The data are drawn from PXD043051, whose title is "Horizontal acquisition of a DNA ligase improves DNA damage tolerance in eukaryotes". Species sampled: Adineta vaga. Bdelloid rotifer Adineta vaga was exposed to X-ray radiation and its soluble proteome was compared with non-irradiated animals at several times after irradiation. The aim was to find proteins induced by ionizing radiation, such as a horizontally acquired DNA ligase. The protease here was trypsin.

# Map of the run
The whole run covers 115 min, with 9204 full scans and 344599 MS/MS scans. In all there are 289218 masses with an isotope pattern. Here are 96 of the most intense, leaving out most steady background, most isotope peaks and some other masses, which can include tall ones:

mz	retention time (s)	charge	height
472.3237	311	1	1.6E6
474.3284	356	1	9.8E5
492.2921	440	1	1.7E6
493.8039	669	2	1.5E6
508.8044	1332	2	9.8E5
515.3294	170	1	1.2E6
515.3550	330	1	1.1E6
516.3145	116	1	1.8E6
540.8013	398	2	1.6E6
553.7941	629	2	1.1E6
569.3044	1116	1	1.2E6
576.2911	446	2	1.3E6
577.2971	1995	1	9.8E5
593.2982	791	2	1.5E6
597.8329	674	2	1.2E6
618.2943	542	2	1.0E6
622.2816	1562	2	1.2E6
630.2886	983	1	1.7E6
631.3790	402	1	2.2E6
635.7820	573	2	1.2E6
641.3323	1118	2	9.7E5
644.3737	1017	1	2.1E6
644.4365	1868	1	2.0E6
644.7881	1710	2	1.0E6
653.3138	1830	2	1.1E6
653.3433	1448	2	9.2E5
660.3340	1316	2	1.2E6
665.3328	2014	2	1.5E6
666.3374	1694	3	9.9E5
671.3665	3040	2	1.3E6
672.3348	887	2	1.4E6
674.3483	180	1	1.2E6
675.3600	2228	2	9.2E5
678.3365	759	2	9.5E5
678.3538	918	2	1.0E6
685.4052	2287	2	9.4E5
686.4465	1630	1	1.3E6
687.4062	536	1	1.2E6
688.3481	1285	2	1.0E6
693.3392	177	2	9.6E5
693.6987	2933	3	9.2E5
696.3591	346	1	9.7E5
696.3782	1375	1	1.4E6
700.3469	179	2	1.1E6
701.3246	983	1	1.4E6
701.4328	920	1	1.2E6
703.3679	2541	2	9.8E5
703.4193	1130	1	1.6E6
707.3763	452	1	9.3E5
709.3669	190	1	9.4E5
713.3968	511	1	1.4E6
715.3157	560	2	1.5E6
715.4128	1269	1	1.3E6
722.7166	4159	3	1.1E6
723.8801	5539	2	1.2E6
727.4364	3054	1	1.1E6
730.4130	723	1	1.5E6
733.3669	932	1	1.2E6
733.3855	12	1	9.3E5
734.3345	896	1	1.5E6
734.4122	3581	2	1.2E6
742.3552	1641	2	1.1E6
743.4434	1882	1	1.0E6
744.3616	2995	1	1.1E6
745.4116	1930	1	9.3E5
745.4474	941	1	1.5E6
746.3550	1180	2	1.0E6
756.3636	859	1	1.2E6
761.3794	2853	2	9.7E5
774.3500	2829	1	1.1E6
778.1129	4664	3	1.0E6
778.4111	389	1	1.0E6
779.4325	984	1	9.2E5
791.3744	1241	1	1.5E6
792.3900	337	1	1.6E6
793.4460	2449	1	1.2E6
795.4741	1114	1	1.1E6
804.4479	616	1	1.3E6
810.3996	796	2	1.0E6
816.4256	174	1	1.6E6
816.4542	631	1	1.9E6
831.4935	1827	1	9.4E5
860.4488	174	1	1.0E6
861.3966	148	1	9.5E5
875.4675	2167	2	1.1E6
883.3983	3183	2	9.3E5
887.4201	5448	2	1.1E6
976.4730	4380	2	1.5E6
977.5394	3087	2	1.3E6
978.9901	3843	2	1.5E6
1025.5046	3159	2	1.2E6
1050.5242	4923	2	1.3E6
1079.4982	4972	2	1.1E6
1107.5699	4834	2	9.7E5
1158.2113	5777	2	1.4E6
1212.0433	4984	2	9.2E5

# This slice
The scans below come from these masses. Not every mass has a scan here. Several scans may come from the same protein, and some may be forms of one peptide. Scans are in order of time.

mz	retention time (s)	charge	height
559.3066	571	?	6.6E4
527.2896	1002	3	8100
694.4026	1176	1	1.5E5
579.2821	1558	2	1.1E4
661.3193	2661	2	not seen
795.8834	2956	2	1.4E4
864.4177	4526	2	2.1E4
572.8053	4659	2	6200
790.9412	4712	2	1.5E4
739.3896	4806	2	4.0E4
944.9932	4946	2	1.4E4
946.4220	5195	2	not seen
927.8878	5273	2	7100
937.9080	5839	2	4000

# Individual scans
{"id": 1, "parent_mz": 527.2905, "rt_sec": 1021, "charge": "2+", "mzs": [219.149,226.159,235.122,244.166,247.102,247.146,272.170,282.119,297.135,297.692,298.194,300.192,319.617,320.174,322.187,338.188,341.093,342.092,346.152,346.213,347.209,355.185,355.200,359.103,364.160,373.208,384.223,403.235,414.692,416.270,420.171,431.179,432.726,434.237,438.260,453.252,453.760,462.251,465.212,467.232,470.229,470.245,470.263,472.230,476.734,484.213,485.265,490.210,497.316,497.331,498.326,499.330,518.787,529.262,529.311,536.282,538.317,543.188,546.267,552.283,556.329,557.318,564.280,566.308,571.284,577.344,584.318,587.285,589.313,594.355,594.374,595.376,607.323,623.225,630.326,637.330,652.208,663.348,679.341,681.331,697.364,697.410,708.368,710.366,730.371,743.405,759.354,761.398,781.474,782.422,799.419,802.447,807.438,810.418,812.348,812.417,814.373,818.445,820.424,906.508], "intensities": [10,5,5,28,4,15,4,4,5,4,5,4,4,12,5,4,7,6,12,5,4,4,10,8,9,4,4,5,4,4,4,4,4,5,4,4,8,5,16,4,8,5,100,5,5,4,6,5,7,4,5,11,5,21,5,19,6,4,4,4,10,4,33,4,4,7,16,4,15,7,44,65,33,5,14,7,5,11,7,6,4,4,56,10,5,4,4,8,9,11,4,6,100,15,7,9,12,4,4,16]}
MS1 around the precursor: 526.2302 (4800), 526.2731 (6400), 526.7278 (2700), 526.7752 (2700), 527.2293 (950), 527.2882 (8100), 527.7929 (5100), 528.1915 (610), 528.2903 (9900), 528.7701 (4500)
Peak annotations: y_7 807.438, y_4 470.263, y_6 708.368, y_5 607.323, y_2 244.166, y_8 906.508, b_5 584.318, internal THPE 465.212, y_5-H2O 589.313, b_2 247.146, b_7 810.418, internal HPE-H2O 346.152, a_7 782.422, a_2 219.149, a_5 556.329, y_3-H2O 355.200, internal HPE 364.160, y_8 2+ 453.760, internal HP 235.122, b_3 346.213, y_3 373.208, internal VVT 300.192, b_5-H2O 566.308
Top hit: FVVTHPEPK (confident, 99%)
From: Pre-mRNA-splicing factor Syf1/CRNKL1-like C-terminal HAT-repeats domain-containing protein (EDS130_LOCUS32087, A0A815FMP5, Adineta ricciae)

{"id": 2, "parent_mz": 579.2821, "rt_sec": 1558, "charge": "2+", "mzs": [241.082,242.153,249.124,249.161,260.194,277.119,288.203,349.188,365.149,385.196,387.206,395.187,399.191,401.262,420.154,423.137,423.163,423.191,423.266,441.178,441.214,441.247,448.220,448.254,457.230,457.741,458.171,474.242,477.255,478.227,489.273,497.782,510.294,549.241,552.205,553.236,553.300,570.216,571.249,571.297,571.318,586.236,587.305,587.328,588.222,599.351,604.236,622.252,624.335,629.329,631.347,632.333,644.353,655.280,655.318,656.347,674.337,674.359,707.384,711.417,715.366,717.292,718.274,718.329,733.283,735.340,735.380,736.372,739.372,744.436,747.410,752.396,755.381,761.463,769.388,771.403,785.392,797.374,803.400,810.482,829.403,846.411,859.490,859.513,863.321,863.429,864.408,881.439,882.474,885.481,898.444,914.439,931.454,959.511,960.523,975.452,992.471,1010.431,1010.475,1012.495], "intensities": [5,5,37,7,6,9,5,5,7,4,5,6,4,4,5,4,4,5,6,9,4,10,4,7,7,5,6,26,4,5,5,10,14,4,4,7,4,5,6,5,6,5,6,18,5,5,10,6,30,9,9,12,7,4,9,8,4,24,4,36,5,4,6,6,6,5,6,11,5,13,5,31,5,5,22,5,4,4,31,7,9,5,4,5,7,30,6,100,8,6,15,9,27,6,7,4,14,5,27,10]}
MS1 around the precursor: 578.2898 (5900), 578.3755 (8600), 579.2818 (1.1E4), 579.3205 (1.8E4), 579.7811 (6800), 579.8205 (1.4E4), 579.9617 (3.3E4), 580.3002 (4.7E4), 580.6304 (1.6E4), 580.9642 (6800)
Peak annotations: y_7 881.439, a_2 249.124, y_6 752.396, y_7-H2O 863.429, y_5 624.335, y_8 1010.475, y_4 510.294, y_8-H2O 992.471, b_2 277.119, internal NSY 365.149, b_6-NH3 718.274, y_7-NH3 864.408, y_3 423.266, y_6-NH3 735.380, y_2 260.194, y_7 2+ 441.214, b_6-H2O 717.292
Top hit: FEEQNSYIK (confident, 99%)
From: Pre-mRNA-splicing factor Syf1/CRNKL1-like C-terminal HAT-repeats domain-containing protein (EDS130_LOCUS32087, A0A815FMP5, Adineta ricciae)

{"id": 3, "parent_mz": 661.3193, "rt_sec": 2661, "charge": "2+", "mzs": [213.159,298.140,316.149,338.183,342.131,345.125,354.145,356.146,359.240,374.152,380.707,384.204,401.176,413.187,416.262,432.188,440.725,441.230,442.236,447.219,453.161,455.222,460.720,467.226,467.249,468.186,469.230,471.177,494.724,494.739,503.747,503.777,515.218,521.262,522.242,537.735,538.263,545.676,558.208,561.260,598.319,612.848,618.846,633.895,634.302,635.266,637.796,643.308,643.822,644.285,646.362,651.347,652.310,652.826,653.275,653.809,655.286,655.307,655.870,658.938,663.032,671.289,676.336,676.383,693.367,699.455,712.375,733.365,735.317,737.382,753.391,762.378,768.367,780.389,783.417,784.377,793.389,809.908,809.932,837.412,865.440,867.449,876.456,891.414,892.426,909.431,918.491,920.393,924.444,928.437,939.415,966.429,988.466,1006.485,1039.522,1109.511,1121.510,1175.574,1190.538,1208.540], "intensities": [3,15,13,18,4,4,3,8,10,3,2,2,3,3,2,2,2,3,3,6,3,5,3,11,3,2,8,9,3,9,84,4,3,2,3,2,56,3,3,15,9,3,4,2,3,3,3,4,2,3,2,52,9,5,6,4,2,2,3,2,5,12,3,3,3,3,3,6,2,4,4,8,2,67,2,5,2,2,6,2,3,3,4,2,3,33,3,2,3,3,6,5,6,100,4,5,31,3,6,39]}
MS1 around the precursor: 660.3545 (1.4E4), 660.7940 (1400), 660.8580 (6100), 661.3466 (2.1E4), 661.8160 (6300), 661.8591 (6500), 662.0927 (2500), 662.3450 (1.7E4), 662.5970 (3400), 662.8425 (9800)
Peak annotations: y_8 1006.485, y_8 2+ 503.747, y_6 780.389, y_4 538.263, y_5 651.347, y_10 1208.540, y_7 909.431, y_9 1121.510, y_2 338.183, y_9 2+ 561.260, b_3-H2O 298.140, b_3 316.149, b_6 671.289, y_3 467.226, y_8-H2O 2+ 494.739, precursor-H2O 2+ 652.310, internal PEEL 469.230, y_6-H2O 762.378, internal PEE 356.146, b_6-H2O 653.275, y_10-H2O 1190.538, y_8-H2O 988.466, y_7 2+ 455.222, b_7 784.377, internal DPE 342.131, y_7-H2O 891.414
Top hit: ISDPEELAEYR (confident, 99%)
From: Pre-mRNA-splicing factor Syf1/CRNKL1-like C-terminal HAT-repeats domain-containing protein (EDS130_LOCUS32087, A0A815FMP5, Adineta ricciae)

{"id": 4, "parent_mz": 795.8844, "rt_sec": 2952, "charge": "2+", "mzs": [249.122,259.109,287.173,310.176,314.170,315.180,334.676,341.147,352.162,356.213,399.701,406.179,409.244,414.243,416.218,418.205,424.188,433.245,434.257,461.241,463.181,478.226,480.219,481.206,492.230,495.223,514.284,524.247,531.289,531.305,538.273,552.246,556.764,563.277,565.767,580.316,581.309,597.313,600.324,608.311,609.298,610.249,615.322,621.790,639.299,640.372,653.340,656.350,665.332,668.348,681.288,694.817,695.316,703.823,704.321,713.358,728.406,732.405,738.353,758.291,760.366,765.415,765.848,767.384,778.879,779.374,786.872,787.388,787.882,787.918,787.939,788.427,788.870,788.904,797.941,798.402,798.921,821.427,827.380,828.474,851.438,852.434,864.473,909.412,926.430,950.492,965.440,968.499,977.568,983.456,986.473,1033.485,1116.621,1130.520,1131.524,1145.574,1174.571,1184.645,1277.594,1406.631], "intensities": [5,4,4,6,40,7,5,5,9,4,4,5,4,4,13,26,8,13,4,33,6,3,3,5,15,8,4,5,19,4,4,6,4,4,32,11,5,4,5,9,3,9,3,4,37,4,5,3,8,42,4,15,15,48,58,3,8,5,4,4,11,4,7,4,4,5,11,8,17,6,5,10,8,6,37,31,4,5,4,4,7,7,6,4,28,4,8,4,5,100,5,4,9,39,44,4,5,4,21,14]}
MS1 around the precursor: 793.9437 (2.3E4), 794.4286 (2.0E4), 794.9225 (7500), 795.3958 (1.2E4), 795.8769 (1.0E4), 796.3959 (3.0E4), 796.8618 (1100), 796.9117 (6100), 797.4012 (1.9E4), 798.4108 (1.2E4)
Peak annotations: y_8 983.456, y_11 2+ iso1 704.321, y_11 2+ 703.823, y_9 iso1 1131.524, y_5 668.348, b_3 314.170, y_9 1130.520, y_10 2+ 639.299, b_4 461.241, y_9 2+ 565.767, y_7 926.430, y_3 418.205, y_10 1277.594, y_4 531.289, y_8 2+ 492.230, y_11-NH3 2+ 695.316, y_11-H2O 2+ 694.817, y_11 1406.631, a_4 433.245, a_5 580.316, precursor-H2O 2+ 786.872, y_12 2+ 760.366, b_5 608.311, b_6 665.332, y_8-H2O 965.440, internal EFF 424.188, internal FGEE 463.181, y_6-H2O 779.374, internal EFFG 481.206, internal EFF-H2O 406.179, y_7-NH3 909.412, y_9-H2O 2+ 556.764
Top hit: AIEFFGEEHLNER (possible, 50%) or AIEFFGEEHINER (possible, 50%)
From: Pre-mRNA-splicing factor Syf1/CRNKL1-like C-terminal HAT-repeats domain-containing protein (EDS130_LOCUS32087, A0A815FMP5, Adineta ricciae)

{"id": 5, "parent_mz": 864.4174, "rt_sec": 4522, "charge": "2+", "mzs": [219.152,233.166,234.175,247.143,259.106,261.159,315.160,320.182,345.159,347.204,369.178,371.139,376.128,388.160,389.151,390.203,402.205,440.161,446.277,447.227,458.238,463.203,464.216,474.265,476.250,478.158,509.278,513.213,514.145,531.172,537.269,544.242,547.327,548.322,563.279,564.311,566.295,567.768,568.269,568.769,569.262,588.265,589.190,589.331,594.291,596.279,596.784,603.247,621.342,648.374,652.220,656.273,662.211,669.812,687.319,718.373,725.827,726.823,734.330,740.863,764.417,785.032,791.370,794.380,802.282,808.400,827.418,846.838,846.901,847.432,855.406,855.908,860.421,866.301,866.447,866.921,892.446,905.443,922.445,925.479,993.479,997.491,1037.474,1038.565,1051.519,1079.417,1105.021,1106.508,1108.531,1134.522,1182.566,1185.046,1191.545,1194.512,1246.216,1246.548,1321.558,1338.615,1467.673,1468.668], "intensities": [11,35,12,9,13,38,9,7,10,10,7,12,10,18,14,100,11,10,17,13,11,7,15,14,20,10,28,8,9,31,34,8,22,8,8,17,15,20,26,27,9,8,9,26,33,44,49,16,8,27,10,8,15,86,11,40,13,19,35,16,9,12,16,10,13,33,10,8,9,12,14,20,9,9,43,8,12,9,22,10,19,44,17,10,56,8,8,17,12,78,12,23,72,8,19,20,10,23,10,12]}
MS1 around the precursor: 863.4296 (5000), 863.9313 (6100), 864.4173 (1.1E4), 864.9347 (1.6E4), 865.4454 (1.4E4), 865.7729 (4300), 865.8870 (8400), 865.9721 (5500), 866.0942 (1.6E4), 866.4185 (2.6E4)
Peak annotations: b_3 390.203, y_11 2+ 669.812, y_9 1134.522, y_10 1191.545, y_10 2+ iso1 596.784, y_10 2+ 596.279, b_2 261.159, y_12 2+ 734.330, a_2 233.166, b_4 537.269, y_6 808.400, b_5 594.291, a_4 509.278, y_5 648.374, y_9 2+ iso2 568.769, y_9 2+ iso1 568.269, y_11 1338.615, y_4 547.327, y_7 922.445, precursor-NH3 2+ 855.908, y_9 2+ 567.768, y_8 1037.474, y_3 446.277, y_6-NH3 791.370, a_5 566.295, precursor-H2O 2+ 855.406, y_12-NH3 2+ 725.827, internal LEFG 447.227, y_12 iso1 1468.668, y_12 1467.673, internal NC(cam)T 376.128
Top hit: FLEFGPDNC(cam)TTWIK (probable, 90%)
From: Pre-mRNA-splicing factor Syf1/CRNKL1-like C-terminal HAT-repeats domain-containing protein (EDS130_LOCUS32087, A0A815FMP5, Adineta ricciae)

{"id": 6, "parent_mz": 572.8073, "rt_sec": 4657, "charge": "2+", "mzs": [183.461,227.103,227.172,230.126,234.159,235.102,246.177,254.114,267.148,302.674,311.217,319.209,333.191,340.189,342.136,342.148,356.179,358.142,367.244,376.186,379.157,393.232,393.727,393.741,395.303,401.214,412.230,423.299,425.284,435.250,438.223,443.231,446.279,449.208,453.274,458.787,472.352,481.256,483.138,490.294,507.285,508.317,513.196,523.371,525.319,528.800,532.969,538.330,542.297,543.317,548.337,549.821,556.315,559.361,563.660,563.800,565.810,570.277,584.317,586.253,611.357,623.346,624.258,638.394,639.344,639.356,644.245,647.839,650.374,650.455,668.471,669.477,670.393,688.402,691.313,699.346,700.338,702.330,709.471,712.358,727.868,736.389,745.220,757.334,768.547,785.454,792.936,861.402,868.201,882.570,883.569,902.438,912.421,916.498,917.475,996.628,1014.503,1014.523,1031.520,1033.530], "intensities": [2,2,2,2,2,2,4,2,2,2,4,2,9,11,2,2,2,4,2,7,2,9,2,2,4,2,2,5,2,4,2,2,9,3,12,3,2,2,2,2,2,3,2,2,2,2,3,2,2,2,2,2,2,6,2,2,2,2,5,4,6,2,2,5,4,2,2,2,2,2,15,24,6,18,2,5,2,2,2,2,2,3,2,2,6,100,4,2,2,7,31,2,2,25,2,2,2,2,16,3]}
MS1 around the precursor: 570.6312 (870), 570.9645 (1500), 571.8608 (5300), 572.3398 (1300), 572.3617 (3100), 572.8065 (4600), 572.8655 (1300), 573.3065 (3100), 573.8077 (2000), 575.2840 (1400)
Peak annotations: y_6 785.454, y_7 916.498, y_5 688.402, y_8 1031.520, internal PELL 453.274, internal PEL 340.189, y_2 333.191, y_3 446.279, y_6 2+ 393.232, y_4 559.361, y_5-H2O 670.393, b_6 699.346, internal MPE 358.142, b_5 586.253, b_3-H2O 342.148, y_8-NH3 1014.503, precursor-H2O 2+ 563.800, internal PE 227.103, internal ELLW 542.297
Top hit: LDMPELLWK (confident, 99%)
From: Pre-mRNA-splicing factor Syf1/CRNKL1-like C-terminal HAT-repeats domain-containing protein (EDS130_LOCUS32087, A0A815FMP5, Adineta ricciae)

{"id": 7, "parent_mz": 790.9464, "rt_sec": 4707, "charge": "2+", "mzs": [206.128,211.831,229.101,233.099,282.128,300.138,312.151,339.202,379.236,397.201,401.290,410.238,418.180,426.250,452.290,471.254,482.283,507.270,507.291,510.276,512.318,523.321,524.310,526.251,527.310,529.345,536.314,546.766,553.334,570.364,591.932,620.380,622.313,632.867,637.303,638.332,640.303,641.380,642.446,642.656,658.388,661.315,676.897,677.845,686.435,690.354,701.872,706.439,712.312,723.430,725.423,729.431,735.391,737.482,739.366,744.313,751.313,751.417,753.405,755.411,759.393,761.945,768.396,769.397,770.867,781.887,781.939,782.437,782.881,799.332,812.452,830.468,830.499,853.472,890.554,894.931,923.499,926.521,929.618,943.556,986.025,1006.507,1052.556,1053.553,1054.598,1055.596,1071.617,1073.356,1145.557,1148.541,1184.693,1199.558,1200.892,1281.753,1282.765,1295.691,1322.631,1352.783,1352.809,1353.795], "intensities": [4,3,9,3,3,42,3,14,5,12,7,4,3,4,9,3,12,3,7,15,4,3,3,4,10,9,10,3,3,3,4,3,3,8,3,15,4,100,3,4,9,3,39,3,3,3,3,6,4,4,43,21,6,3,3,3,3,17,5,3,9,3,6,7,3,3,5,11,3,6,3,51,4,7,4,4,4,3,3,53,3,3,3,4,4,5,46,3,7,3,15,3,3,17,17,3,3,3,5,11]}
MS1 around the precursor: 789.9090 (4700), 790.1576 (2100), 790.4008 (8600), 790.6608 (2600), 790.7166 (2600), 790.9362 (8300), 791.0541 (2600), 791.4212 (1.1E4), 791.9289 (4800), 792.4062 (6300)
Peak annotations: y_11 2+ 641.380, y_8 943.556, y_7 830.468, y_9 1071.617, y_13 2+ 725.423, b_3 300.138, y_12 2+ 676.897, y_6 729.431, y_11 iso1 1282.765, y_11 1281.753, b_7 751.417, b_6 638.332, y_10 1184.693, b_5 510.276, internal PIQ 339.202, a_5 482.283, precursor-NH3 2+ 782.437, y_9 2+ 536.314, y_9-H2O 2+ 527.310, y_5 658.388, y_4 529.345, internal PIQI 452.290, b_2 229.101, y_11-NH3 2+ 632.867, internal PAPIQ 507.291, y_3 401.290, precursor-H2O 2+ 781.939, internal PAPI 379.236, y_9-NH3 iso1 1055.596, b_9 923.499, y_9-NH3 1054.598, internal APIQ 410.238, y_4-NH3 512.318, internal PAPIQI 620.380, internal PIQIT 553.334, y_7-H2O 812.452, b_10 1052.556, b_3-H2O 282.128, y_12 1352.783, y_8-NH3 926.521
Top hit: MPAPIQITAEQLLR (confident, 99%)
From: Pre-mRNA-splicing factor Syf1/CRNKL1-like C-terminal HAT-repeats domain-containing protein (EDS130_LOCUS32087, A0A815FMP5, Adineta ricciae)

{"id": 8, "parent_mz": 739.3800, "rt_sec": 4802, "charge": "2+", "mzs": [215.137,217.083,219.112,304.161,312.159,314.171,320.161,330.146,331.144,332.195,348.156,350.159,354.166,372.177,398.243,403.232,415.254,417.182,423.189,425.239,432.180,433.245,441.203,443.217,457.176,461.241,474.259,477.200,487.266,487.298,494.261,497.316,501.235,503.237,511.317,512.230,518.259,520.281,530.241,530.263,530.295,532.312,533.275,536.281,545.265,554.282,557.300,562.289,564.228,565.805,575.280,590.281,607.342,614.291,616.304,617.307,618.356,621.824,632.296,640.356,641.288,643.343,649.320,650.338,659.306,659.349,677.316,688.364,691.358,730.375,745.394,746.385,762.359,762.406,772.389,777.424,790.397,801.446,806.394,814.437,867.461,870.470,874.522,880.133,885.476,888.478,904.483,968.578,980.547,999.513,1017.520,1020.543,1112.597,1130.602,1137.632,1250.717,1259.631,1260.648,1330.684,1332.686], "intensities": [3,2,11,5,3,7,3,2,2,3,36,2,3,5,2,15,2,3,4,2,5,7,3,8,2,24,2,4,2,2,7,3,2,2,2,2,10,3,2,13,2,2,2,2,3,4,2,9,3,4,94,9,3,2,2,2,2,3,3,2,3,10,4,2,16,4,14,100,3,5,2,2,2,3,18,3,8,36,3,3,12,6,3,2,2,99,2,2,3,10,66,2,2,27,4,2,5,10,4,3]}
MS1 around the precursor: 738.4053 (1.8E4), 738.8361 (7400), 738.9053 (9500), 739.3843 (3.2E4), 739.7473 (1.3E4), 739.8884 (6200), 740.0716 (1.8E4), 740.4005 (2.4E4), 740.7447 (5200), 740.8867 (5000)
Peak annotations: y_6 688.364, y_8 888.478, y_5 575.280, y_9 1017.520, b_3 348.156, y_7 801.446, y_10 1130.602, b_4 461.241, b_7-H2O 772.389, b_6-H2O 659.306, y_3 403.232, b_6 677.316, b_2 219.112, y_9-H2O 999.513, y_4 518.259, b_5 590.281, a_5 562.289, internal AELE 443.217, b_7 790.397, internal AEL 314.171, a_4 433.245, y_8-H2O 870.470, internal ELE 372.177, y_11 1259.631, precursor-H2O 2+ 730.375, y_10 2+ 565.805, y_12 1330.684, a_6 649.320, a_7 762.406, internal ELE-H2O 354.166, a_3 320.161, y_11-NH3 2+ 621.824, y_4-NH3 501.235, b_3-H2O 330.146, b_8-H2O 885.476, y_10-H2O 1112.597, internal ES 217.083, y_10-NH3 2+ 557.300
Top hit: FAELESILGDIDR (confident, 99%)
From: Pre-mRNA-splicing factor Syf1/CRNKL1-like C-terminal HAT-repeats domain-containing protein (EDS130_LOCUS32087, A0A815FMP5, Adineta ricciae)
Looks chimeric with: NIIGVLPYLPYSK, 2+, precursor 738.93. Ions: y_4 494.261, y_5 607.342, y_7 867.461, y_8 980.547

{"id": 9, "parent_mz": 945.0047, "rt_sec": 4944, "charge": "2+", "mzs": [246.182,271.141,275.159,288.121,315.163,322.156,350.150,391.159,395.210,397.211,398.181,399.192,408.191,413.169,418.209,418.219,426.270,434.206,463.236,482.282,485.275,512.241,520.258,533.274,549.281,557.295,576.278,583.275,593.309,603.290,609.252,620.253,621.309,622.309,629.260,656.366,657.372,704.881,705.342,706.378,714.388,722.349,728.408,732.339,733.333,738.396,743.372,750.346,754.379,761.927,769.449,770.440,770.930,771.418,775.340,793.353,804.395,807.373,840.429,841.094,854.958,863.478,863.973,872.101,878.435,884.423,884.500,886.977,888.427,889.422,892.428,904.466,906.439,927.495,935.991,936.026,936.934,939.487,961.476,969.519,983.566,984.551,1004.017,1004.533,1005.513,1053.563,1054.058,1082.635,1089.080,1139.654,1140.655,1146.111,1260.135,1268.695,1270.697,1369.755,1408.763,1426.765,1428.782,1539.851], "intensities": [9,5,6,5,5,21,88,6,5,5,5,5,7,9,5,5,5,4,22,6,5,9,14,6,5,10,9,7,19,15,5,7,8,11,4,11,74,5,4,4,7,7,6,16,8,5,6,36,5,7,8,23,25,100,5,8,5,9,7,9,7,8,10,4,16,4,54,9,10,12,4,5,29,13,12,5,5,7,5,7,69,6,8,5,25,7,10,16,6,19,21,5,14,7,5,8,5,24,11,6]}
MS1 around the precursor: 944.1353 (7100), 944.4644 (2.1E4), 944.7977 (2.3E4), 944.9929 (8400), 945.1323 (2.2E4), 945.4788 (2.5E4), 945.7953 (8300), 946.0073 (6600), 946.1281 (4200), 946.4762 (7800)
Peak annotations: y_6 771.418, b_2 350.150, y_5 657.372, y_8 983.566, y_7 884.500, b_6 750.346, b_8 906.439, b_9 1005.513, y_13 1426.765, y_14 2+ 770.440, b_3 463.236, y_10 iso1 1140.655, a_2 322.156, a_5 593.309, y_10 1139.654, b_6-H2O 732.339, y_9 1082.635, b_5-H2O 603.290, b_4 520.258, precursor-H2O 2+ 935.991, y_15 2+ iso1 863.973, b_8-H2O 888.427, b_7 807.373, y_15 2+ 863.478, y_12 1369.755, b_5 621.309, y_14-NH3 2+ 761.927, y_11 1268.695, a_6 722.349, y_15-NH3 2+ 854.958, y_14 1539.851, y_13-H2O 2+ 704.881, internal NPW 398.181, y_13-H2O 1408.763, internal VVIN 426.270, internal GTE 288.121, y_6-NH3 754.379
Top hit: YWIGTEGVVINPWVQK (confident, 98%)
From: Small ribosomal subunit protein bS16m (BJG266_LOCUS46244, A0A815X1L1, Adineta steineri)

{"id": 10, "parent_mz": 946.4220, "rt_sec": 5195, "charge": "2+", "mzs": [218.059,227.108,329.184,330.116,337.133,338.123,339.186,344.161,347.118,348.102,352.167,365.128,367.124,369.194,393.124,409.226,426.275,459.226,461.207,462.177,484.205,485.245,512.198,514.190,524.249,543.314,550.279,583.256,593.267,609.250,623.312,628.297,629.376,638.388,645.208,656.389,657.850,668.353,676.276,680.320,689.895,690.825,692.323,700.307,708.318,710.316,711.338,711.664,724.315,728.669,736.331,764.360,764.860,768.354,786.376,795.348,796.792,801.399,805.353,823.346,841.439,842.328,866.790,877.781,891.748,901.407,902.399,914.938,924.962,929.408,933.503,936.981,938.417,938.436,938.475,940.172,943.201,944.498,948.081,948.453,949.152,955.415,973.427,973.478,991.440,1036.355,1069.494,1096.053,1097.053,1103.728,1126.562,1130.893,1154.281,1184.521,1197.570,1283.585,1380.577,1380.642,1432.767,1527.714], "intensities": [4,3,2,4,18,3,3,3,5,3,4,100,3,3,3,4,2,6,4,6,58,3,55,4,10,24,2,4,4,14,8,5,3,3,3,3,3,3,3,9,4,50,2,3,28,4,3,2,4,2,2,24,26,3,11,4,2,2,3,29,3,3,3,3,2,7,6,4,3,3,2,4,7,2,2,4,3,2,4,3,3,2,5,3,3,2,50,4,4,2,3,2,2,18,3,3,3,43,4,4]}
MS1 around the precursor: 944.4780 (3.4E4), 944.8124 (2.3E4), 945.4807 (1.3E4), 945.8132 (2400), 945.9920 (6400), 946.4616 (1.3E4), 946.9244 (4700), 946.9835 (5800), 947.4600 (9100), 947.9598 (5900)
Peak annotations: b_3 365.128, a_4 484.205, b_4 512.198, y_12 2+ 690.825, y_9 1069.494, y_12 1380.642, b_7 823.346, b_6 708.318, y_13 2+ iso1 764.860, y_13 2+ 764.360, y_10 1184.521, a_3 337.133, b_5 609.250, y_6 786.376, y_4 524.249, a_6 680.320, y_5 623.312, y_7 901.407, b_8-H2O 902.399, internal FPVD 459.226, b_9-H2O 973.427, b_3-H2O 347.118, y_13 1527.714, a_7 795.348, internal GFF 352.167, b_2 218.059, y_11 1283.585, b_9 991.440, y_8-NH3 955.415
Top hit: C(cam)GFFPVDPADYVDAYR (confident, 99%)
From: Small ribosomal subunit protein bS16m (BJG266_LOCUS46244, A0A815X1L1, Adineta steineri)

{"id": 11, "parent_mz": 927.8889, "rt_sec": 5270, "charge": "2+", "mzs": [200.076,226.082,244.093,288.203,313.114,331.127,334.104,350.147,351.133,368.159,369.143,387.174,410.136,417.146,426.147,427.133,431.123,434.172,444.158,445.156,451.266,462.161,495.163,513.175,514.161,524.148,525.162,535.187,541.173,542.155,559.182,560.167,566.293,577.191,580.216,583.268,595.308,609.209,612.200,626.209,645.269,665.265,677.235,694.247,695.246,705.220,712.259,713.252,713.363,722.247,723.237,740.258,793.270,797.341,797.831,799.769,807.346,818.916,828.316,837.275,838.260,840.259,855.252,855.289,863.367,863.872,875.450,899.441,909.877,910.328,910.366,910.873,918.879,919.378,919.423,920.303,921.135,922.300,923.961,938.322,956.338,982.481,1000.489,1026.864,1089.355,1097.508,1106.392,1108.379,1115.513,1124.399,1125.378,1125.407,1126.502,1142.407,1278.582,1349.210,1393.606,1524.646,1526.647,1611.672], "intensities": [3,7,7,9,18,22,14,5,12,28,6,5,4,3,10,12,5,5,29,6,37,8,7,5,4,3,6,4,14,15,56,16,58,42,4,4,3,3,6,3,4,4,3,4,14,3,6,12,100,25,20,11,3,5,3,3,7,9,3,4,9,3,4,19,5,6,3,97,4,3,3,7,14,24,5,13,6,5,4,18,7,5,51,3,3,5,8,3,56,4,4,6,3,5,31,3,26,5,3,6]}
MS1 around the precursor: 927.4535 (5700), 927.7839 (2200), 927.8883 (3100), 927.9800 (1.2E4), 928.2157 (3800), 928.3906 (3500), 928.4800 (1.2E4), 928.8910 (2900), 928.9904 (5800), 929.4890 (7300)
Peak annotations: y_5 713.363, y_6 899.441, y_4 566.293, y_8 1115.513, b_5-H2O 559.182, y_7 1000.489, b_5 577.191, y_3 451.266, y_9 1278.582, b_4-H2O 444.158, y_10 1393.606, b_6-H2O 722.247, precursor-NH3 2+ 919.378, b_3 331.127, b_6-NH3 723.237, b_7 855.289, b_3-H2O 313.114, b_8-H2O 938.322, b_5-NH3 560.167, internal SMD 334.104, precursor-H2O 2+ 918.879, b_6 740.258, b_7-NH3 838.260, y_2 288.203, b_4 462.161, b_2 244.093, b_8 956.338, b_2-H2O 226.082, y_13 2+ iso1 863.872, internal MDYD 525.162, y_12 1611.672, b_9-H2O iso1 1125.407, a_6 712.259, y_8-H2O 1097.508, y_7-H2O 982.481, y_12-H2O 2+ 797.341, y_13 2+ 863.367, y_11 1524.646, b_9 1142.407, a_4 434.172, b_7-H2O 837.275, b_9-H2O 1124.399, b_9-NH3 1125.378, internal MDY 410.136, y_12-NH3 2+ 797.831
Top hit: ENSMDYDTWFDYLR (confident, 99%)
From: a variant or close relative of Pre-mRNA-splicing factor Syf1/CRNKL1-like C-terminal HAT-repeats domain-containing protein (EDS130_LOCUS32087, A0A815FMP5, Adineta ricciae)

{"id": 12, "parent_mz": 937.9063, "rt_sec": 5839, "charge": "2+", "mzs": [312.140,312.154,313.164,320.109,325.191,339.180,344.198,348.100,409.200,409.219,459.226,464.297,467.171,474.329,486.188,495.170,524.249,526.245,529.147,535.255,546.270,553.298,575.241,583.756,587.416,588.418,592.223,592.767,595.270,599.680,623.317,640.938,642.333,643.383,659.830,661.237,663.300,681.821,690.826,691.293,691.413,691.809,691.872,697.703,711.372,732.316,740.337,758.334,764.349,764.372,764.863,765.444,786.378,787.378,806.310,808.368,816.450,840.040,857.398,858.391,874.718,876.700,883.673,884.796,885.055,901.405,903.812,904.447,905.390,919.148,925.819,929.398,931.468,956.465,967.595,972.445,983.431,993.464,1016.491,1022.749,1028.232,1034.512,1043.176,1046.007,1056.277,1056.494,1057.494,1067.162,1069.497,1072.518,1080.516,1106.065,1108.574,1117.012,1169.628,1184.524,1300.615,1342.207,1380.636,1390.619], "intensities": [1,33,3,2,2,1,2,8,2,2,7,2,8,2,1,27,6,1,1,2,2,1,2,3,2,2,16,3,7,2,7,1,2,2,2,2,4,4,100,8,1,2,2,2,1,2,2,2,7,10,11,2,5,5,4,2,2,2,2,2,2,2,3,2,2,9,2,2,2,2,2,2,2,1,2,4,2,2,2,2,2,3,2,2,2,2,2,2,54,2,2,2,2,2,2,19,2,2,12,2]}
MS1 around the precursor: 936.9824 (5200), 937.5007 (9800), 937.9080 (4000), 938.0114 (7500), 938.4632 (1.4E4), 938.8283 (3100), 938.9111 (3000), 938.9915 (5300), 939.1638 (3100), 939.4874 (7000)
Against scan 10, this peptide measures about 17.03 Da lighter. The peaks in common include scan 10's y_5, y_6, y_7, y_9, y_10, y_12, y_12 2+ and y_13 2+. Moved by the same mass: scan 10's b_3 to 348.100, b_4 to 495.170, b_5 to 592.223, b_6 to 691.293, b_7 to 806.310.
Peak annotations: y_12 2+ 690.826, y_9 1069.497, internal PVD 312.154, b_4 495.170, y_10 1184.524, b_5 592.223, y_12 1380.636, y_7 901.405, b_6 691.293, b_3 348.100, y_5 623.317, internal FPVD 459.226, y_13 2+ 764.349, internal PVDPAD 595.270, y_4 524.249, y_6 786.378, a_6 663.300, y_12-H2O 2+ 681.821, y_8 972.445, b_7 806.310, y_10-H2O 2+ 583.756, y_10 2+ 592.767, internal FPV 344.198, y_9 2+ 535.255, precursor-NH3 2+ 929.398, y_15-H2O 2+ 857.398, a_3 320.109, y_3 409.219, y_9-H2O 2+ 526.245
Top hit: C(pyrocam)GFFPVDPADYVDAYR (likely, 70%) or another sequence or form (unlikely, 30%)
From: Small ribosomal subunit protein bS16m (BJG266_LOCUS46244, A0A815X1L1, Adineta steineri), if the peptide is right

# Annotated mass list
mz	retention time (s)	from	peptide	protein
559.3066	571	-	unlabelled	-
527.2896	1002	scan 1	FVVTHPEPK	Pre-mRNA-splicing factor Syf1/CRNKL1-like C-terminal HAT-repeats domain-containing protein (A0A815FMP5)
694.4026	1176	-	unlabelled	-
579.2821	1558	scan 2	FEEQNSYIK	Pre-mRNA-splicing factor Syf1/CRNKL1-like C-terminal HAT-repeats domain-containing protein (A0A815FMP5)
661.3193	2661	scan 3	ISDPEELAEYR	Pre-mRNA-splicing factor Syf1/CRNKL1-like C-terminal HAT-repeats domain-containing protein (A0A815FMP5)
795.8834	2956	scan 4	AIEFFGEEHLNER (I or L uncertain)	Pre-mRNA-splicing factor Syf1/CRNKL1-like C-terminal HAT-repeats domain-containing protein (A0A815FMP5)
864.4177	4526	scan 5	FLEFGPDNC(cam)TTWIK	Pre-mRNA-splicing factor Syf1/CRNKL1-like C-terminal HAT-repeats domain-containing protein (A0A815FMP5)
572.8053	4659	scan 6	LDMPELLWK	Pre-mRNA-splicing factor Syf1/CRNKL1-like C-terminal HAT-repeats domain-containing protein (A0A815FMP5)
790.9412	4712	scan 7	MPAPIQITAEQLLR	Pre-mRNA-splicing factor Syf1/CRNKL1-like C-terminal HAT-repeats domain-containing protein (A0A815FMP5)
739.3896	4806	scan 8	FAELESILGDIDR	Pre-mRNA-splicing factor Syf1/CRNKL1-like C-terminal HAT-repeats domain-containing protein (A0A815FMP5)
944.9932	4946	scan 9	YWIGTEGVVINPWVQK	Small ribosomal subunit protein bS16m (A0A815X1L1)
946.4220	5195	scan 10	C(cam)GFFPVDPADYVDAYR	Small ribosomal subunit protein bS16m (A0A815X1L1)
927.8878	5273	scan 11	ENSMDYDTWFDYLR	a variant or close relative of Pre-mRNA-splicing factor Syf1/CRNKL1-like C-terminal HAT-repeats domain-containing protein (A0A815FMP5)
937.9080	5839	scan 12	C(pyrocam)GFFPVDPADYVDAYR (uncertain)	Small ribosomal subunit protein bS16m (A0A815X1L1), if the peptide is right

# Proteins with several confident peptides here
- Scans 1, 2, 3, 4, 5, 6, 7, 8 and 11: 9 peptides of Pre-mRNA-splicing factor Syf1/CRNKL1-like C-terminal HAT-repeats domain-containing protein (EDS130_LOCUS32087, A0A815FMP5, Adineta ricciae) or of its close relatives.
- Scans 9 and 10: 2 peptides of Small ribosomal subunit protein bS16m (BJG266_LOCUS46244, A0A815X1L1, Adineta steineri). These scans cover residues 135-150 and 155-170 of its 197 residues. Scan 12 may belong here too.